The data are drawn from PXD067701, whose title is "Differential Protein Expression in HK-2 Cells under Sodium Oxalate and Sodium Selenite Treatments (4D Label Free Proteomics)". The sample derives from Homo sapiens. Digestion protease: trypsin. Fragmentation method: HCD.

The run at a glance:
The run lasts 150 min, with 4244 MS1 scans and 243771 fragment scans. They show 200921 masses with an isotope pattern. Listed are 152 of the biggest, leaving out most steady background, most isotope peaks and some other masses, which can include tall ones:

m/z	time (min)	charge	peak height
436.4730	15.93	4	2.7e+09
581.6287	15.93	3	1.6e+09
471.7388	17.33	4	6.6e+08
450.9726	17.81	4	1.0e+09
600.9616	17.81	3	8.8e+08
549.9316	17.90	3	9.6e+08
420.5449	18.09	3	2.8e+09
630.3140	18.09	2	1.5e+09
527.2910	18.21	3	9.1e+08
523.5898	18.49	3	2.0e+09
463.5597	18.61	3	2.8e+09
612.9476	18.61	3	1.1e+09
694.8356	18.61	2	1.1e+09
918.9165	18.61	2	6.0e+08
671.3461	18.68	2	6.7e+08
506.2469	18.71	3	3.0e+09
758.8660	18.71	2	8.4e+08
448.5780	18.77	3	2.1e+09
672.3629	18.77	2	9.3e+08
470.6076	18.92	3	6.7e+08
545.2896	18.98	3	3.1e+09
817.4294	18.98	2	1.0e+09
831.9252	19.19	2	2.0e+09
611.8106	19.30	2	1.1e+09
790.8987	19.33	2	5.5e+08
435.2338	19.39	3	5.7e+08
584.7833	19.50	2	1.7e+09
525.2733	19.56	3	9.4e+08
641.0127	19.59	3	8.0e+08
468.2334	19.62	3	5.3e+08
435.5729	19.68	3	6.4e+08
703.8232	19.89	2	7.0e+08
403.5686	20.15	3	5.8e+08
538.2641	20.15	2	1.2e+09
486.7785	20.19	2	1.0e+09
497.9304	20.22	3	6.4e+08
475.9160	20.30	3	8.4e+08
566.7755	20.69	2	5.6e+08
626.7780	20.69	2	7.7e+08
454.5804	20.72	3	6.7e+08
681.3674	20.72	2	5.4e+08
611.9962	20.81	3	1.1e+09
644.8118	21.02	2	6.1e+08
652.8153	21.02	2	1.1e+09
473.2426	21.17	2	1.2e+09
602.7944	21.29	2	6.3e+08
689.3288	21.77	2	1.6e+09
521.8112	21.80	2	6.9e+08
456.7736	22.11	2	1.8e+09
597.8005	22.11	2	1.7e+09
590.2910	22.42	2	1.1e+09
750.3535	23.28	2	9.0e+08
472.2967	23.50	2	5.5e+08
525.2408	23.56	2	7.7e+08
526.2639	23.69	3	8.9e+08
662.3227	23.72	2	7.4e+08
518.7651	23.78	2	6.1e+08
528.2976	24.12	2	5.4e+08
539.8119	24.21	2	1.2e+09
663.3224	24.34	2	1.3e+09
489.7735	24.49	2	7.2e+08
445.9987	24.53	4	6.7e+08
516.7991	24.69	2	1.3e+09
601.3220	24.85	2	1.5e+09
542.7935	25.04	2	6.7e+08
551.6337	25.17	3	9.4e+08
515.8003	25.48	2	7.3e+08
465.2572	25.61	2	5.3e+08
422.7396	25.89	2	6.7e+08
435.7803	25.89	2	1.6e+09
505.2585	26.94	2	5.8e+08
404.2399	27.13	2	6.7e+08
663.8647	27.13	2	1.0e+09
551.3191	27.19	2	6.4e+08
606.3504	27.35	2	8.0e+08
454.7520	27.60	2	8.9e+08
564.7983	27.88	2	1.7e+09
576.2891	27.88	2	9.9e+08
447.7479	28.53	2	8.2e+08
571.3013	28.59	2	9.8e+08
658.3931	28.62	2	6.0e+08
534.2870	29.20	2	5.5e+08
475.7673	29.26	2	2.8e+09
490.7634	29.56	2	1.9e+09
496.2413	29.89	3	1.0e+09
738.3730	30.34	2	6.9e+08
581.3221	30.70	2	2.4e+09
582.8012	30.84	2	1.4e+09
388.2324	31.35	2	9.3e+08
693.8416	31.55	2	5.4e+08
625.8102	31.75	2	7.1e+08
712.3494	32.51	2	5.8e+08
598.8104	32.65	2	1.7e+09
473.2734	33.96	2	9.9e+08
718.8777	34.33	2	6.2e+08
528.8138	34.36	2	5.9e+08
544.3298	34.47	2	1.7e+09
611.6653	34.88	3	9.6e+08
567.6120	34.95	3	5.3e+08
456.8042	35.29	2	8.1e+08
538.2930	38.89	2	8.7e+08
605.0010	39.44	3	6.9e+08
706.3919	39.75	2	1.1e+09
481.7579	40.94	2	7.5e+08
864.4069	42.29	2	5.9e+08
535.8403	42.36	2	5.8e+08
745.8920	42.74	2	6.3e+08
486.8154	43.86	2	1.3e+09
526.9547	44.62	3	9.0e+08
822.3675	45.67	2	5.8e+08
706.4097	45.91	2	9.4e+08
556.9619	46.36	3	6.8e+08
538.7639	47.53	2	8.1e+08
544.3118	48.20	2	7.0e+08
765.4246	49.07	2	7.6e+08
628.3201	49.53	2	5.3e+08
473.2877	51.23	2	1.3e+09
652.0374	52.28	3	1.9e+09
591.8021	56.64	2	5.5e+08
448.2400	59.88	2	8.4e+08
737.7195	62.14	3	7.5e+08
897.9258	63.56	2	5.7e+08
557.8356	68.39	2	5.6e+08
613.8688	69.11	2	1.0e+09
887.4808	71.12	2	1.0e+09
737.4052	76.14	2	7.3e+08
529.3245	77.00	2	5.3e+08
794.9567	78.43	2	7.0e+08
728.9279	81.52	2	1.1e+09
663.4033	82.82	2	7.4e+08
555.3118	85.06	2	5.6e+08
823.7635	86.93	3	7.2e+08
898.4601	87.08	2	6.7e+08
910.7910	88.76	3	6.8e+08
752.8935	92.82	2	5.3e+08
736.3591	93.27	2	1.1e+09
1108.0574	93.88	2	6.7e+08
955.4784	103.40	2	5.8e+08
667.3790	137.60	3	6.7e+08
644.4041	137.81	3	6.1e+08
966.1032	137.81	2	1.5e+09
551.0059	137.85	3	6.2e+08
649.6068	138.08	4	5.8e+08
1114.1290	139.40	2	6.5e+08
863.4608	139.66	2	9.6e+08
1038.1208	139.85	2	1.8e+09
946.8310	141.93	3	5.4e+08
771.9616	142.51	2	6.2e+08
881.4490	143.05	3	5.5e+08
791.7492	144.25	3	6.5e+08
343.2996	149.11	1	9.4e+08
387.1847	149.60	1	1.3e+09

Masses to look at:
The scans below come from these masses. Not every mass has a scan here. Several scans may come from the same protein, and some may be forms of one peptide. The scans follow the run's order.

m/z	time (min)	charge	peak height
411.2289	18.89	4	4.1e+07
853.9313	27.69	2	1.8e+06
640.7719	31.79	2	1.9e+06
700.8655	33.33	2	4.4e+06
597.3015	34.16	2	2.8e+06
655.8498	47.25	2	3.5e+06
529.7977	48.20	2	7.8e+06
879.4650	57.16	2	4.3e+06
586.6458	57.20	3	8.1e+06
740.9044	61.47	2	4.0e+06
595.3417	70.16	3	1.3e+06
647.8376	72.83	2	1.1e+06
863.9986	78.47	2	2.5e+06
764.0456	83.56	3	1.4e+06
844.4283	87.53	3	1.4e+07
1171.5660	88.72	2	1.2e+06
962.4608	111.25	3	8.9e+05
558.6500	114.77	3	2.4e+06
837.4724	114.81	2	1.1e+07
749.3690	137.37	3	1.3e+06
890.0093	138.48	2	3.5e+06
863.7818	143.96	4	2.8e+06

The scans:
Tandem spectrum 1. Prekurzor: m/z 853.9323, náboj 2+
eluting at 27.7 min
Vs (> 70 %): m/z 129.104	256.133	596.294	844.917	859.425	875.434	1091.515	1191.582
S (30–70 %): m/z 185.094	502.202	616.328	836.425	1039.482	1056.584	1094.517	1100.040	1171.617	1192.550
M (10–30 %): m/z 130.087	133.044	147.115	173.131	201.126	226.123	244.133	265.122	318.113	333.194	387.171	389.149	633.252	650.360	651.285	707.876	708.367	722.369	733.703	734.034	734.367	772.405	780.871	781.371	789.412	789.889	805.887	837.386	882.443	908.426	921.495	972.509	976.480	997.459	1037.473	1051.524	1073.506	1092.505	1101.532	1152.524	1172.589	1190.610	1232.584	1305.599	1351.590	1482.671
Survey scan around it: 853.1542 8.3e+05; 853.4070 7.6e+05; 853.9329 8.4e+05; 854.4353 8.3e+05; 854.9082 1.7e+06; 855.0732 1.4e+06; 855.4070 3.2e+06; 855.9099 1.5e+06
Rank 1: EYDKDGNLRPWWK
Probability: 99%
From: Endothelin-converting enzyme 1 (ECE1, P42892)
Matched peaks:
* 147.115 = y1
* 333.194 = y2
* 616.328 = y4
* 1056.584 = y8
* 1171.617 = y9
* 650.360 = y10²⁺
* 707.876 = y11²⁺
* 789.412 = y12²⁺
* 1091.515 = b9
* 780.871 = b12²⁺
* 129.104 = y1-H2O
* 130.087 = y1-NH3
* 633.252 = b5-H2O
* 1073.506 = b9-H2O
* 265.122 = a2
* 844.917 = parent-H2O²⁺
* 781.371 = b12²⁺ 13C

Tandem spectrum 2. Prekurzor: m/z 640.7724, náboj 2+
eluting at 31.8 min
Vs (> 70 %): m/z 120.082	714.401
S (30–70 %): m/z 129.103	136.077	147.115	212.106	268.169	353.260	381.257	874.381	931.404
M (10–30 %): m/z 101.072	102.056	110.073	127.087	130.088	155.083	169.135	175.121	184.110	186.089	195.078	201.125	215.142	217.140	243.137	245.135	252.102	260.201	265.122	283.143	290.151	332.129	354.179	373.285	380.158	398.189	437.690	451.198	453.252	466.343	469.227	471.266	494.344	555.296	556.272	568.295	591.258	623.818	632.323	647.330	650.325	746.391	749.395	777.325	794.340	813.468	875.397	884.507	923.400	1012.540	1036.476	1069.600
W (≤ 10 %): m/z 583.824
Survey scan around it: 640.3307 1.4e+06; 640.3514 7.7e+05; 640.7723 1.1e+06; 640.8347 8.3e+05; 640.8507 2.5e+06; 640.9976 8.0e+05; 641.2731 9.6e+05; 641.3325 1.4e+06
Rank 1: DSFGPGEWDDR
Probability: 99%
From: Protein lifeguard 3 (TMBIM1, Q969X1)
Matched peaks:
* 175.121 = y1
* 290.151 = y2
* 591.258 = y4
* 777.325 = y6
* 874.381 = y7
* 437.690 = y7²⁺
* 931.404 = y8
* 380.158 = y6-H2O²⁺
* 332.129 = b3-H2O
* 102.056 = E immonium
* 120.082 = F immonium

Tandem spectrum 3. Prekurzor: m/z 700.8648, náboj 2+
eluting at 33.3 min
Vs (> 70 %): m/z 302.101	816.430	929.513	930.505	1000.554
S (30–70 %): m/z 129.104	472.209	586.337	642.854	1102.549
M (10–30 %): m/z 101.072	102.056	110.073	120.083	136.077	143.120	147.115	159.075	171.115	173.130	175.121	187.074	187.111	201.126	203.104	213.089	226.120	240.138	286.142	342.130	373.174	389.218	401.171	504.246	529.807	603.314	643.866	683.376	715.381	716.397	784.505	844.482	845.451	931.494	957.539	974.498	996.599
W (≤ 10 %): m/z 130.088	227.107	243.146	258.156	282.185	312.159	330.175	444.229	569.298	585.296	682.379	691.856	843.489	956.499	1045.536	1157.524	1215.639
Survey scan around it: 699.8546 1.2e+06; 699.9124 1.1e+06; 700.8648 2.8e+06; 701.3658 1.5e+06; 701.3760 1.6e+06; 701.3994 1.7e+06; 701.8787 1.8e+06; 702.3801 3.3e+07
Rank 1: DADVALTEPNSLR
Probability: 99%
From: Procollagen-lysine,2-oxoglutarate 5-dioxygenase 1 (PLOD1, Q02809)
Matched peaks:
* 175.121 = y1
* 586.337 = y5
* 715.381 = y6
* 816.430 = y7
* 929.513 = y8
* 1000.554 = y9
* 187.074 = b2
* 302.101 = b3
* 401.171 = b4
* 472.209 = b5
* 585.296 = b6
* 373.174 = a4
* 691.856 = parent-H2O²⁺
* 143.120 = int(VA-CO)
* 171.115 = int(VA)
* 173.130 = int(SL-CO)
* 201.126 = int(SL)
* 227.107 = int(EP)
* 286.142 = int(ADV)
* 102.056 = E immonium

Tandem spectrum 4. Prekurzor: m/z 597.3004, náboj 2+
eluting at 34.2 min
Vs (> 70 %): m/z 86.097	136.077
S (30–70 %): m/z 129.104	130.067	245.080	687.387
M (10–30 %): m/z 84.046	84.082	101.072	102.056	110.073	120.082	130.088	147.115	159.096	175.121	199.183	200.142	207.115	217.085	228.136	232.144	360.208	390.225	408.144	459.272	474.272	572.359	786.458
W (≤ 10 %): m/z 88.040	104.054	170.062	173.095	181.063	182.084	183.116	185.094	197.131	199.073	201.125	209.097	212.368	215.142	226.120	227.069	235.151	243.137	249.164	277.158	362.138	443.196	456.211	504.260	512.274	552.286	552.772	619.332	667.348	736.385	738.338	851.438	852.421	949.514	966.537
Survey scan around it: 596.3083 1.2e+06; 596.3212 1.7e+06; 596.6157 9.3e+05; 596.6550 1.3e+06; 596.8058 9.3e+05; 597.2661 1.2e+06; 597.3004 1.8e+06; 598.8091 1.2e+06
Rank 1: EDYVDIVQGR
Probability: 99%
From: Procollagen-lysine,2-oxoglutarate 5-dioxygenase 1 (PLOD1, Q02809)
Matched peaks:
* 175.121 = y1
* 232.144 = y2
* 360.208 = y3
* 459.272 = y4
* 572.359 = y5
* 687.387 = y6
* 786.458 = y7
* 949.514 = y8
* 245.080 = b2
* 408.144 = b3
* 227.069 = b2-H2O
* 102.056 = a1
* 217.085 = a2
* 200.142 = int(VQ-CO)
* 228.136 = int(VQ)
* 84.046 = E-H2O immonium
* 86.097 = L/I immonium
* 88.040 = D immonium
* 101.072 = Q immonium
* 136.077 = Y immonium

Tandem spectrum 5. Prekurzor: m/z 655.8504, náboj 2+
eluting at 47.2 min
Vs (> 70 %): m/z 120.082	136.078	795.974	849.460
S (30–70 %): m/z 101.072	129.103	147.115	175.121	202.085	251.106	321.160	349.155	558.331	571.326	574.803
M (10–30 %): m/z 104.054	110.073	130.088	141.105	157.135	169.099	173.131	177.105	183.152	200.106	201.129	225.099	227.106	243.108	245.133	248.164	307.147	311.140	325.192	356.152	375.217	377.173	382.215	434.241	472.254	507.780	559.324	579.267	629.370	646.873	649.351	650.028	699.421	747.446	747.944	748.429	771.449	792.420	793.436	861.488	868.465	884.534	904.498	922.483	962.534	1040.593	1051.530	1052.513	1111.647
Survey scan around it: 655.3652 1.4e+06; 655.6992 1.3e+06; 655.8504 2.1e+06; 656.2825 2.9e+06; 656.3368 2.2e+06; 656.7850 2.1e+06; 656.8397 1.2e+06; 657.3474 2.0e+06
Rank 1: SGGFIGYAPNLSK
Probability: 99%
From: Procollagen-lysine,2-oxoglutarate 5-dioxygenase 1 (PLOD1, Q02809)
Matched peaks:
* 147.115 = y1
* 558.331 = y5
* 629.370 = y6
* 849.460 = y8
* 202.085 = b3
* 349.155 = b4
* 129.103 = y1-H2O
* 130.088 = y1-NH3
* 321.160 = a4
* 325.192 = int(PNL)
* 120.082 = F immonium
* 136.078 = Y immonium

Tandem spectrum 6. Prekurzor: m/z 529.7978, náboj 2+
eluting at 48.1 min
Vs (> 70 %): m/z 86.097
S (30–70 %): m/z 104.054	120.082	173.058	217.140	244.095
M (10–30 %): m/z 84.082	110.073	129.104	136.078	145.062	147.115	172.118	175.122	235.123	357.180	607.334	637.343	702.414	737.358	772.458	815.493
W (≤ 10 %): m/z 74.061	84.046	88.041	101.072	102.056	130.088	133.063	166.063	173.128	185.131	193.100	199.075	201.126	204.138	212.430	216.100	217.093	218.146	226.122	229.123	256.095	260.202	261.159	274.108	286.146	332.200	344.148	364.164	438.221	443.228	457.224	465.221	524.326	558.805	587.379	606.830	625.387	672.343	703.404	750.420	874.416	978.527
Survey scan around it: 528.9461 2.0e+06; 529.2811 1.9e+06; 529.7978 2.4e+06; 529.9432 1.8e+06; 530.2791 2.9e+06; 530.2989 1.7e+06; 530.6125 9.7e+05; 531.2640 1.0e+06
Rank 1: DGALDEVVLK
Probability: 99%
From: Procollagen-lysine,2-oxoglutarate 5-dioxygenase 1 (PLOD1, Q02809)
Matched peaks:
* 147.115 = y1
* 260.202 = y2
* 587.379 = y5
* 702.414 = y6
* 815.493 = y7
* 173.058 = b2
* 244.095 = b3
* 357.180 = b4
* 129.104 = y1-H2O
* 130.088 = y1-NH3
* 88.041 = a1
* 145.062 = a2
* 216.100 = a3
* 344.148 = int(DEV)
* 84.046 = E-H2O immonium
* 84.082 = K-NH3 immonium
* 86.097 = L/I immonium
* 102.056 = E immonium

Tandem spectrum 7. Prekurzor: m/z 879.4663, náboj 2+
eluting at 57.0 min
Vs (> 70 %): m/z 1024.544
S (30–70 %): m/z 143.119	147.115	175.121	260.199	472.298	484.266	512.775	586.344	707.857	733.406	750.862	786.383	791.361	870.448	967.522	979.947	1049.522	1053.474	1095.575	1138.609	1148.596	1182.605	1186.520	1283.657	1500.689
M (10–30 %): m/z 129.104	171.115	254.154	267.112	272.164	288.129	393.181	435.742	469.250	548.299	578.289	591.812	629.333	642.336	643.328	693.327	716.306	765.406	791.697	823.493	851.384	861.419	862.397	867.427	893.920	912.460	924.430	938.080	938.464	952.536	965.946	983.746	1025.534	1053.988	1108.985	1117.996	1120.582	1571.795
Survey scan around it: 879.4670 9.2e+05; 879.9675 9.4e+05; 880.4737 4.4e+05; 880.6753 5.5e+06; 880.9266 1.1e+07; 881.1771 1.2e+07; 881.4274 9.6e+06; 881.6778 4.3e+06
Rank 1: GTFSNLWEHNQAIIK
Probability: 99%
From: Endothelin-converting enzyme 1 (ECE1, P42892)
Matched peaks:
* 147.115 = y1
* 260.199 = y2
* 823.493 = y7
* 952.536 = y8
* 1138.609 = y9
* 393.181 = b4
* 1186.520 = b10
* 693.327 = b12²⁺
* 129.104 = y1-H2O
* 1120.582 = y9-H2O
* 870.448 = parent-H2O²⁺

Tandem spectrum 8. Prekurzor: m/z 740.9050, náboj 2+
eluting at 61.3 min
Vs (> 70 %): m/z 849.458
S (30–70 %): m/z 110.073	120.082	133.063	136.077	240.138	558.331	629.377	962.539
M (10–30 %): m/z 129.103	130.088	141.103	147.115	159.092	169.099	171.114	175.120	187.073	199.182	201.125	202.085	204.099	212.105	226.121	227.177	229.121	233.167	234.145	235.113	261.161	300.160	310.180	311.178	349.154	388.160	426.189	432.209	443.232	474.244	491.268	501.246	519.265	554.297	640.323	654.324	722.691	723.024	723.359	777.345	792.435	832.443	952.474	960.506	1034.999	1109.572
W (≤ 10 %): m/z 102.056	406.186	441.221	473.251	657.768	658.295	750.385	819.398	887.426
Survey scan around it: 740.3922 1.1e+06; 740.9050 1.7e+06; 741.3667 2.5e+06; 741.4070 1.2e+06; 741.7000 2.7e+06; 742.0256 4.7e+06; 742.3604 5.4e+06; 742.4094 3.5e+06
Relative to scan 5, the neutral mass is about 170.11 Da heavier. The peaks in common include that scan's y1, y5, y6 and y8. Shifted by that mass: that scan's b4 to 519.265 (b6 here).
Rank 1: LGSGGFIGYAPNLSK
Probability: 99%
From: Procollagen-lysine,2-oxoglutarate 5-dioxygenase 1 (PLOD1, Q02809)
Matched peaks:
* 147.115 = y1
* 234.145 = y2
* 558.331 = y5
* 629.377 = y6
* 792.435 = y7
* 849.458 = y8
* 962.539 = y9
* 171.114 = b2
* 519.265 = b6
* 129.103 = y1-H2O
* 130.088 = y1-NH3
* 832.443 = y8-NH3
* 240.138 = b3-H2O
* 501.246 = b6-H2O
* 491.268 = a6
* 202.085 = int(GSG)
* 349.154 = int(SGGF)
* 120.082 = F immonium
* 136.077 = Y immonium

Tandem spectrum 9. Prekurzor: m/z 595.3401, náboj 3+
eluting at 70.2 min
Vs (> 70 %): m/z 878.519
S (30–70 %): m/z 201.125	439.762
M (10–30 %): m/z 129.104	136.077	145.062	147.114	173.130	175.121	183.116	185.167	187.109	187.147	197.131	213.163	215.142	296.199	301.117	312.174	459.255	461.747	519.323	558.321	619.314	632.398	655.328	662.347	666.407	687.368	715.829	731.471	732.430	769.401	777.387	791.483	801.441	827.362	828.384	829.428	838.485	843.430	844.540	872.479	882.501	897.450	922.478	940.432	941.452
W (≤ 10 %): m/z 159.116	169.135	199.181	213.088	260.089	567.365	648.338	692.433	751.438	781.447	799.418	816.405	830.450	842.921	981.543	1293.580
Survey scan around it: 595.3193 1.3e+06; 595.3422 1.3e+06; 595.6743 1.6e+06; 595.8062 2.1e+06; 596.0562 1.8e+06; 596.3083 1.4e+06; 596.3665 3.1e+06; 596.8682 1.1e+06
Rank 1: GDAKPEDNLLVLTVATK
Probability: 90%
From: Procollagen-lysine,2-oxoglutarate 5-dioxygenase 1 (PLOD1, Q02809)
Matched peaks:
* 147.114 = y1
* 519.323 = y5
* 632.398 = y6
* 731.471 = y7
* 844.540 = y8
* 827.362 = b8
* 940.432 = b9
* 129.104 = y1-H2O
* 201.125 = y4-NH3²⁺
* 145.062 = a2

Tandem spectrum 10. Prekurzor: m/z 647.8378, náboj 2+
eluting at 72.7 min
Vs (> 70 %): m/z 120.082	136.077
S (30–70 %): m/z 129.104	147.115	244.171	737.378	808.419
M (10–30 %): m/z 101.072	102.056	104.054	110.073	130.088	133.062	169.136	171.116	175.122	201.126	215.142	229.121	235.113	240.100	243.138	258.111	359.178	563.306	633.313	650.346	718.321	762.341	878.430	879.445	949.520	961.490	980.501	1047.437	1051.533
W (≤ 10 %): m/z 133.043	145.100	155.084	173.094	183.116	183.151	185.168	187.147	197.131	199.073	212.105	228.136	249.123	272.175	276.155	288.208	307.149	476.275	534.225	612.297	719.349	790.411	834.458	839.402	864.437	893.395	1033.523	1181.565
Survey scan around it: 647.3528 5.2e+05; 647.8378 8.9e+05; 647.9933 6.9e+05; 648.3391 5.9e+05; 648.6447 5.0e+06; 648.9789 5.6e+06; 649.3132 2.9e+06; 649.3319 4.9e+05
Rank 1: IGYPNFIMDPK
Probability: 85%
From: Endothelin-converting enzyme 1 (ECE1, P42892)
Matched peaks:
* 147.115 = y1
* 244.171 = y2
* 864.437 = y7
* 961.490 = y8
* 1181.565 = y10
* 171.116 = b2
* 129.104 = y1-H2O
* 130.088 = y1-NH3
* 359.178 = int(PNF)
* 104.054 = M immonium
* 120.082 = F immonium
* 136.077 = Y immonium

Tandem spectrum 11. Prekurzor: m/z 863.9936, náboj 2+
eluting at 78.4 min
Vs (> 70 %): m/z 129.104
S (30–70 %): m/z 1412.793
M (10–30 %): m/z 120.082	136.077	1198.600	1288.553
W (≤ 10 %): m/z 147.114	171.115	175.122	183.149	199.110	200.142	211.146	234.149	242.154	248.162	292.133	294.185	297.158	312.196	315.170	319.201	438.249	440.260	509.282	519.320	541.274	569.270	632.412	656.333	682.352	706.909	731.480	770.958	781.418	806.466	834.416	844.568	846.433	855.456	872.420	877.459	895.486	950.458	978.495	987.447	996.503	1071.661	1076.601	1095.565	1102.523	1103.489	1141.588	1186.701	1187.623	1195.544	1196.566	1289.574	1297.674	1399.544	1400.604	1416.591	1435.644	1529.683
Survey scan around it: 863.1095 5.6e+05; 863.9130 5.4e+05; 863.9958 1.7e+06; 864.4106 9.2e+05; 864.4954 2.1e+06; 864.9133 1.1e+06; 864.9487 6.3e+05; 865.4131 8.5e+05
Relative to scan 9, the neutral mass is about 57.03 Da lighter. The peaks in common include that scan's y1, y5, y6 and y7.
Rank 1: DAKPEDNLLVLTVATK
Probability: 99%
From: Procollagen-lysine,2-oxoglutarate 5-dioxygenase 1 (PLOD1, Q02809)
Matched peaks:
* 147.114 = y1
* 248.162 = y2
* 319.201 = y3
* 519.320 = y5
* 632.412 = y6
* 731.480 = y7
* 844.568 = y8
* 1071.661 = y10
* 1186.701 = y11
* 1412.793 = y13
* 706.909 = y13²⁺
* 770.958 = y14²⁺
* 806.466 = y15²⁺
* 315.170 = b3
* 541.274 = b5
* 996.503 = b9
* 1095.565 = b10
* 129.104 = y1-H2O
* 297.158 = b3-H2O
* 978.495 = b9-H2O
* 855.456 = parent-NH3²⁺

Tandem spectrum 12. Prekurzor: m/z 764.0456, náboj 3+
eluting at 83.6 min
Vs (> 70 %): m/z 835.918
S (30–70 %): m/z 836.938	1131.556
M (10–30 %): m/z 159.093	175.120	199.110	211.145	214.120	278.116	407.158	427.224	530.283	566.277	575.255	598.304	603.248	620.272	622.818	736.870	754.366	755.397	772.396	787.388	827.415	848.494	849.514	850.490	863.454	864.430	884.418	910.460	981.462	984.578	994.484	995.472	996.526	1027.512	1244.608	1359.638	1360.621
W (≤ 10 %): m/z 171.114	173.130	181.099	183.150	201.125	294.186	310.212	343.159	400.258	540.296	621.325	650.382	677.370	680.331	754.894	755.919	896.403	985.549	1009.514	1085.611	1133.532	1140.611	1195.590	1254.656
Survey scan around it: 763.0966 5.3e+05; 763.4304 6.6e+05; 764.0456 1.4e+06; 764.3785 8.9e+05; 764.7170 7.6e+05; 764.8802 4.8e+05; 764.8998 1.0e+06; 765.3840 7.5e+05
Rank 1: GGYENVPTIDIHMNQIGFER
Probability: 99%
From: Procollagen-lysine,2-oxoglutarate 5-dioxygenase 1 (PLOD1, Q02809)
Matched peaks:
* 175.120 = y1
* 621.325 = y5
* 863.454 = y7
* 994.484 = y8
* 1131.556 = y9
* 566.277 = y9²⁺
* 1244.608 = y10
* 622.818 = y10²⁺
* 1359.638 = y11
* 680.331 = y11²⁺
* 736.870 = y12²⁺
* 787.388 = y13²⁺
* 835.918 = y14²⁺
* 278.116 = b3
* 407.158 = b4
* 620.272 = b6
* 827.415 = y14-NH3²⁺
* 603.248 = b6-NH3
* 171.114 = int(IG)
* 181.099 = int(PT-H2O)
* 199.110 = int(PT)
* 214.120 = int(NV)
* 427.224 = int(PTID)
* 677.370 = int(PTIDIH)

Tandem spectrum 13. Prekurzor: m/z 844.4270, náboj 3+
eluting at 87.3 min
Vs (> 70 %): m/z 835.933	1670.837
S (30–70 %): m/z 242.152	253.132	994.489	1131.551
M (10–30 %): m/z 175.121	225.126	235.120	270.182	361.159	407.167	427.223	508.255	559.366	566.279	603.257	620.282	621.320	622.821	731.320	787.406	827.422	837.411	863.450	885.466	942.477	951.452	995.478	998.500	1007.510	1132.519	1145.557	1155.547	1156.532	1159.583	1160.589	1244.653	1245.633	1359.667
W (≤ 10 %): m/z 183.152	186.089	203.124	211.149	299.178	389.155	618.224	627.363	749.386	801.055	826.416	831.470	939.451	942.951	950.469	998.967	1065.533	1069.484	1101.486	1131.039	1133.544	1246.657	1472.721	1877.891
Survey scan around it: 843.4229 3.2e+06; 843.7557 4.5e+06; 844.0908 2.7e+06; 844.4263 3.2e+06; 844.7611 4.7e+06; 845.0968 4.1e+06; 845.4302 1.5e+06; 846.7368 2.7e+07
Compared with scan 12, the neutral mass is about 241.14 Da heavier. Shared peaks include that scan's y7, y8, y9, y9²⁺, y10²⁺, y11, y13²⁺ and y14²⁺.
Rank 1: IQGGYENVPTIDIHMNQIGFER
Probability: 99%
From: Procollagen-lysine,2-oxoglutarate 5-dioxygenase 1 (PLOD1, Q02809)
Matched peaks:
* 175.121 = y1
* 508.255 = y4
* 749.386 = y6
* 863.450 = y7
* 994.489 = y8
* 1131.551 = y9
* 566.279 = y9²⁺
* 1244.653 = y10
* 622.821 = y10²⁺
* 1359.667 = y11
* 1472.721 = y12
* 787.406 = y13²⁺
* 1670.837 = y14
* 835.933 = y14²⁺
* 885.466 = y15²⁺
* 942.477 = y16²⁺
* 1145.557 = y20²⁺
* 242.152 = b2
* 299.178 = b3
* 827.422 = y14-NH3²⁺
* 998.500 = y17-NH3²⁺
* 225.126 = b2-NH3
* 826.416 = b15-NH3²⁺
* 186.089 = int(QG)
* 427.223 = int(PTID)

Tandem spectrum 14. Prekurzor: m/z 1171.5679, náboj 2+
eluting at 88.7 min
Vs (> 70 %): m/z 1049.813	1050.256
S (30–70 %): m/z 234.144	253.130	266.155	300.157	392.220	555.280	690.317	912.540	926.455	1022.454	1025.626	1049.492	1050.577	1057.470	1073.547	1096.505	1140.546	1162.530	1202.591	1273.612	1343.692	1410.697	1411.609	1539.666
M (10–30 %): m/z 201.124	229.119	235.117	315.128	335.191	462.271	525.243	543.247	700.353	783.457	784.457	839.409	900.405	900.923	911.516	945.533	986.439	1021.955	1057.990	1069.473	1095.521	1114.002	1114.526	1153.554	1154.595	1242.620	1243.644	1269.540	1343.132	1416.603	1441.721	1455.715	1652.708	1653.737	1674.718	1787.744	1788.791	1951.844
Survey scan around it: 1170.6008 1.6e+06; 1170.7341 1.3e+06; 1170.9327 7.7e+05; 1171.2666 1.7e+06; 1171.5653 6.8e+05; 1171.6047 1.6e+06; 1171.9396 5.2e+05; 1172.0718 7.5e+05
Rank 1: DIAAGDFIEHAEFSGNLYGTSK
Probability: 99%
From: Guanylate kinase (GUK1, Q16774)
Matched peaks:
* 234.144 = y2
* 335.191 = y3
* 392.220 = y4
* 555.280 = y5
* 839.409 = y8
* 926.455 = y9
* 1073.547 = y10
* 1202.591 = y11
* 1273.612 = y12
* 986.439 = y18²⁺
* 229.119 = b2
* 300.157 = b3
* 543.247 = b6
* 690.317 = b7
* 1140.546 = b11
* 1674.718 = b16
* 201.124 = a2
* 1162.530 = parent-H2O²⁺

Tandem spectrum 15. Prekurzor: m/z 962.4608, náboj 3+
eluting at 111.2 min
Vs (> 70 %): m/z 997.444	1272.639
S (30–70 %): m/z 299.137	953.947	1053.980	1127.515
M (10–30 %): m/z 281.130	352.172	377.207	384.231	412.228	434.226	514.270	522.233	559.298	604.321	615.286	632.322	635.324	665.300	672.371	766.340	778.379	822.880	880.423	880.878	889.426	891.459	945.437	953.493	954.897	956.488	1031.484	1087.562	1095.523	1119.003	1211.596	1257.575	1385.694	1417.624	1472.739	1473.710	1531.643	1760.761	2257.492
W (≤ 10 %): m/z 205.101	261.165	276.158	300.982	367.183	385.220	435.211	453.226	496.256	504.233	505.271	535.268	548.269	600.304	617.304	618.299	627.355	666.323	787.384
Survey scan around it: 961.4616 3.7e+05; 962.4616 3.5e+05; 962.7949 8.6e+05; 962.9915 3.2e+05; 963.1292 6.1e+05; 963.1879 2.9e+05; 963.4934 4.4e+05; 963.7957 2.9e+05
Rank 1: GYPSNIFISFDINC(+57.02)NDHIIC(+57.02)AGTEK
Probability: 99%
From: WD repeat-containing protein 89 (WDR89, Q96FK6)
Matched peaks:
* 276.158 = y2
* 377.207 = y3
* 434.226 = y4
* 505.271 = y5
* 665.300 = y6
* 778.379 = y7
* 891.459 = y8
* 1257.575 = y11
* 1417.624 = y12
* 1531.643 = y13
* 766.340 = y13²⁺
* 822.880 = y14²⁺
* 997.444 = y17²⁺
* 1053.980 = y18²⁺
* 1127.515 = y19²⁺
* 1119.003 = y19-NH3²⁺
* 615.286 = b6-NH3
* 299.137 = int(PSN)
* 672.371 = int(PSNIFI)

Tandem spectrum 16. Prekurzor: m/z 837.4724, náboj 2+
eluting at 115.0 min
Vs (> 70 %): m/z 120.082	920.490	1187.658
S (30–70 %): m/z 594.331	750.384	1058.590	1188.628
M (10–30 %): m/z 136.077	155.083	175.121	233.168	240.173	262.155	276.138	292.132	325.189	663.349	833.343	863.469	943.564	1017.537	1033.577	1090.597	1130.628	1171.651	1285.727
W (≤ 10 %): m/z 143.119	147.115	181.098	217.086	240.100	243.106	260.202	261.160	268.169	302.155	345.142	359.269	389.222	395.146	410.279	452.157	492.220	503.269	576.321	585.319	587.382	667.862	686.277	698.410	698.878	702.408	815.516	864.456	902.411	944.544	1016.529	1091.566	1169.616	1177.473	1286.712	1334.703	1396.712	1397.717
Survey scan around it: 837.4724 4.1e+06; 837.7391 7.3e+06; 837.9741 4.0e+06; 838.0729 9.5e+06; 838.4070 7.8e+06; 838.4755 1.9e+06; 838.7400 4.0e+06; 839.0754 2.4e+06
Against scan 6, the neutral mass is about 615.35 Da heavier. Shared peaks include scan 6's y1, y2, y5 and y6.
Rank 1: IFQNLDGALDEVVLK
Probability: 99%
From: Procollagen-lysine,2-oxoglutarate 5-dioxygenase 1 (PLOD1, Q02809)
Matched peaks:
* 147.115 = y1
* 260.202 = y2
* 359.269 = y3
* 587.382 = y5
* 702.408 = y6
* 943.564 = y9
* 1058.590 = y10
* 1171.651 = y11
* 1285.727 = y12
* 261.160 = b2
* 389.222 = b3
* 503.269 = b4
* 698.878 = y13-NH3²⁺
* 1396.712 = b13-H2O
* 1397.717 = b13-NH3
* 233.168 = a2
* 120.082 = F immonium

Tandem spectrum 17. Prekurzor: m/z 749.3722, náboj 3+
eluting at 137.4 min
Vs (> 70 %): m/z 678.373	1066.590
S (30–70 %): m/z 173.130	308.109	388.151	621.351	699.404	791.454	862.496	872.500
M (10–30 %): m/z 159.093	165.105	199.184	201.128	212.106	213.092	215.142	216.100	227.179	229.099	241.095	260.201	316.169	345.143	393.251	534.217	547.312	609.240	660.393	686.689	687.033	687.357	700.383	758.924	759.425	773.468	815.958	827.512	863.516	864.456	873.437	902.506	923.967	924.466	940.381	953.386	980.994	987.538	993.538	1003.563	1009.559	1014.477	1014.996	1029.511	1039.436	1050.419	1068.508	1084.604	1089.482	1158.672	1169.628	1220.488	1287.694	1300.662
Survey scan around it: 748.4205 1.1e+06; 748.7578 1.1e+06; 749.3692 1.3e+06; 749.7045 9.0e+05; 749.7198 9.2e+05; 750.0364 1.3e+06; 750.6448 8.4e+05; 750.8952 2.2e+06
Rank 1: FC(+57.02)VSDTENNLGFALGPMFVK
Probability: 90%
From: Endothelin-converting enzyme 1 (ECE1, P42892)
Matched peaks:
* 393.251 = y3
* 621.351 = y5
* 678.373 = y6
* 791.454 = y7
* 862.496 = y8
* 1009.559 = y9
* 1066.590 = y10
* 308.109 = b2
* 609.240 = b5
* 953.386 = b8
* 1220.488 = b11-NH3
* 345.143 = int(TEN)

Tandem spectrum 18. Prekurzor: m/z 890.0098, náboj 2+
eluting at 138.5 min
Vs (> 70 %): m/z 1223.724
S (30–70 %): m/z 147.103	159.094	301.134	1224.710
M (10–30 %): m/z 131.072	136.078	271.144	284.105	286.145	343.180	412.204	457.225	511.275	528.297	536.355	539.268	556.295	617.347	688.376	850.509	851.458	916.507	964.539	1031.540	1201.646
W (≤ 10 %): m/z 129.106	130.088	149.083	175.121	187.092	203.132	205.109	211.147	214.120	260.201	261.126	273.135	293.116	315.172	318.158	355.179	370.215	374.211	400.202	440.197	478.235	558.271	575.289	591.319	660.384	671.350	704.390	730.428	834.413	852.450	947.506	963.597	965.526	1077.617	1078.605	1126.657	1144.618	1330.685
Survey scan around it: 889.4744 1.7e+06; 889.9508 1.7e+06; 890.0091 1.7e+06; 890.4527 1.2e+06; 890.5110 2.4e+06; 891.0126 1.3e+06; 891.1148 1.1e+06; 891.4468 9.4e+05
Rank 1: GVWNVPYISNIYLIK
Probability: 99%
From: Procollagen-lysine,2-oxoglutarate 5-dioxygenase 1 (PLOD1, Q02809)
Matched peaks:
* 260.201 = y2
* 536.355 = y4
* 850.509 = y7
* 963.597 = y8
* 1126.657 = y9
* 1223.724 = y10
* 343.180 = b3
* 457.225 = b4
* 556.295 = b5
* 130.088 = y1-NH3
* 440.197 = b4-NH3
* 539.268 = b5-NH3
* 129.106 = a2
* 528.297 = a5
* 315.172 = int(ISN)
* 374.211 = int(PYI)
* 400.202 = int(VWN)
* 478.235 = int(YISN)
* 575.289 = int(PYISN)
* 688.376 = int(PYISNI)
* 136.078 = Y immonium
* 159.094 = W immonium

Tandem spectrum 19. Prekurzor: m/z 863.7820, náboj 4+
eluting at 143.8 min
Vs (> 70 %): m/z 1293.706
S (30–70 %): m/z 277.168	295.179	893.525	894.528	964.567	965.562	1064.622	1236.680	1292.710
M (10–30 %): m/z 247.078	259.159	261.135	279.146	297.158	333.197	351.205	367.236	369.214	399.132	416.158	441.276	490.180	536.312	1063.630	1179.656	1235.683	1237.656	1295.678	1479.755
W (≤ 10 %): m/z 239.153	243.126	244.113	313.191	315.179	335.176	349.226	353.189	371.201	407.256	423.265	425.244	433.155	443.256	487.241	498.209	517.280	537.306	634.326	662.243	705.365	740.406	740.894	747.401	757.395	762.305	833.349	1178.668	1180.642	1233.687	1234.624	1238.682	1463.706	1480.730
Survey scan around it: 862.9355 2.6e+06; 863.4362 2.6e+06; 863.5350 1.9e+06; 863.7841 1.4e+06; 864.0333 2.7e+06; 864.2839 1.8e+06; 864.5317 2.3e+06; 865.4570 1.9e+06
Rank 1: no peptide assigned

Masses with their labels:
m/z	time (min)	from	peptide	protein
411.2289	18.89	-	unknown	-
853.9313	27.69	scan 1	EYDKDGNLRPWWK	ECE1
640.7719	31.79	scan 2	DSFGPGEWDDR	TMBIM1
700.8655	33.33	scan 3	DADVALTEPNSLR	PLOD1
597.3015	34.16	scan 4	EDYVDIVQGR	PLOD1
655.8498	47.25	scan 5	SGGFIGYAPNLSK	PLOD1
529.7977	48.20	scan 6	DGALDEVVLK	PLOD1
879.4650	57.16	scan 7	GTFSNLWEHNQAIIK	ECE1
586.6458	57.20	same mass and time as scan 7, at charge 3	GTFSNLWEHNQAIIK	ECE1
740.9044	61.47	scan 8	LGSGGFIGYAPNLSK	PLOD1
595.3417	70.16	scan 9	GDAKPEDNLLVLTVATK	PLOD1
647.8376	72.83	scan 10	IGYPNFIMDPK	ECE1
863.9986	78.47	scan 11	DAKPEDNLLVLTVATK	PLOD1
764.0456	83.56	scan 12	GGYENVPTIDIHMNQIGFER	PLOD1
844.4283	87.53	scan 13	IQGGYENVPTIDIHMNQIGFER	PLOD1
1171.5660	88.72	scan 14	DIAAGDFIEHAEFSGNLYGTSK	GUK1
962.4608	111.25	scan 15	GYPSNIFISFDINC(+57.02)NDHIIC(+57.02)AGTEK	WDR89
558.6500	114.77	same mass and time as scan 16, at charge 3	IFQNLDGALDEVVLK	PLOD1
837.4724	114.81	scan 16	IFQNLDGALDEVVLK	PLOD1
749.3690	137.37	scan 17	FC(+57.02)VSDTENNLGFALGPMFVK	ECE1
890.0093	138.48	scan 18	GVWNVPYISNIYLIK	PLOD1
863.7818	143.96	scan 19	unknown	-

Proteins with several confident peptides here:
- Scans 1, 7, 10 and 17: 4 peptides of Endothelin-converting enzyme 1 (ECE1, P42892). These scans cover residues 147-161, 434-453, 504-514 and 619-631 of its 770 residues.
- Scans 3, 4, 5, 6, 8, 9, 11, 12, 13, 16 and 18: 11 peptides of Procollagen-lysine,2-oxoglutarate 5-dioxygenase 1 (PLOD1, Q02809). These scans cover residues 20-36, 152-166, 206-220, 382-394, 432-441, 444-458 and 589-610 of its 727 residues.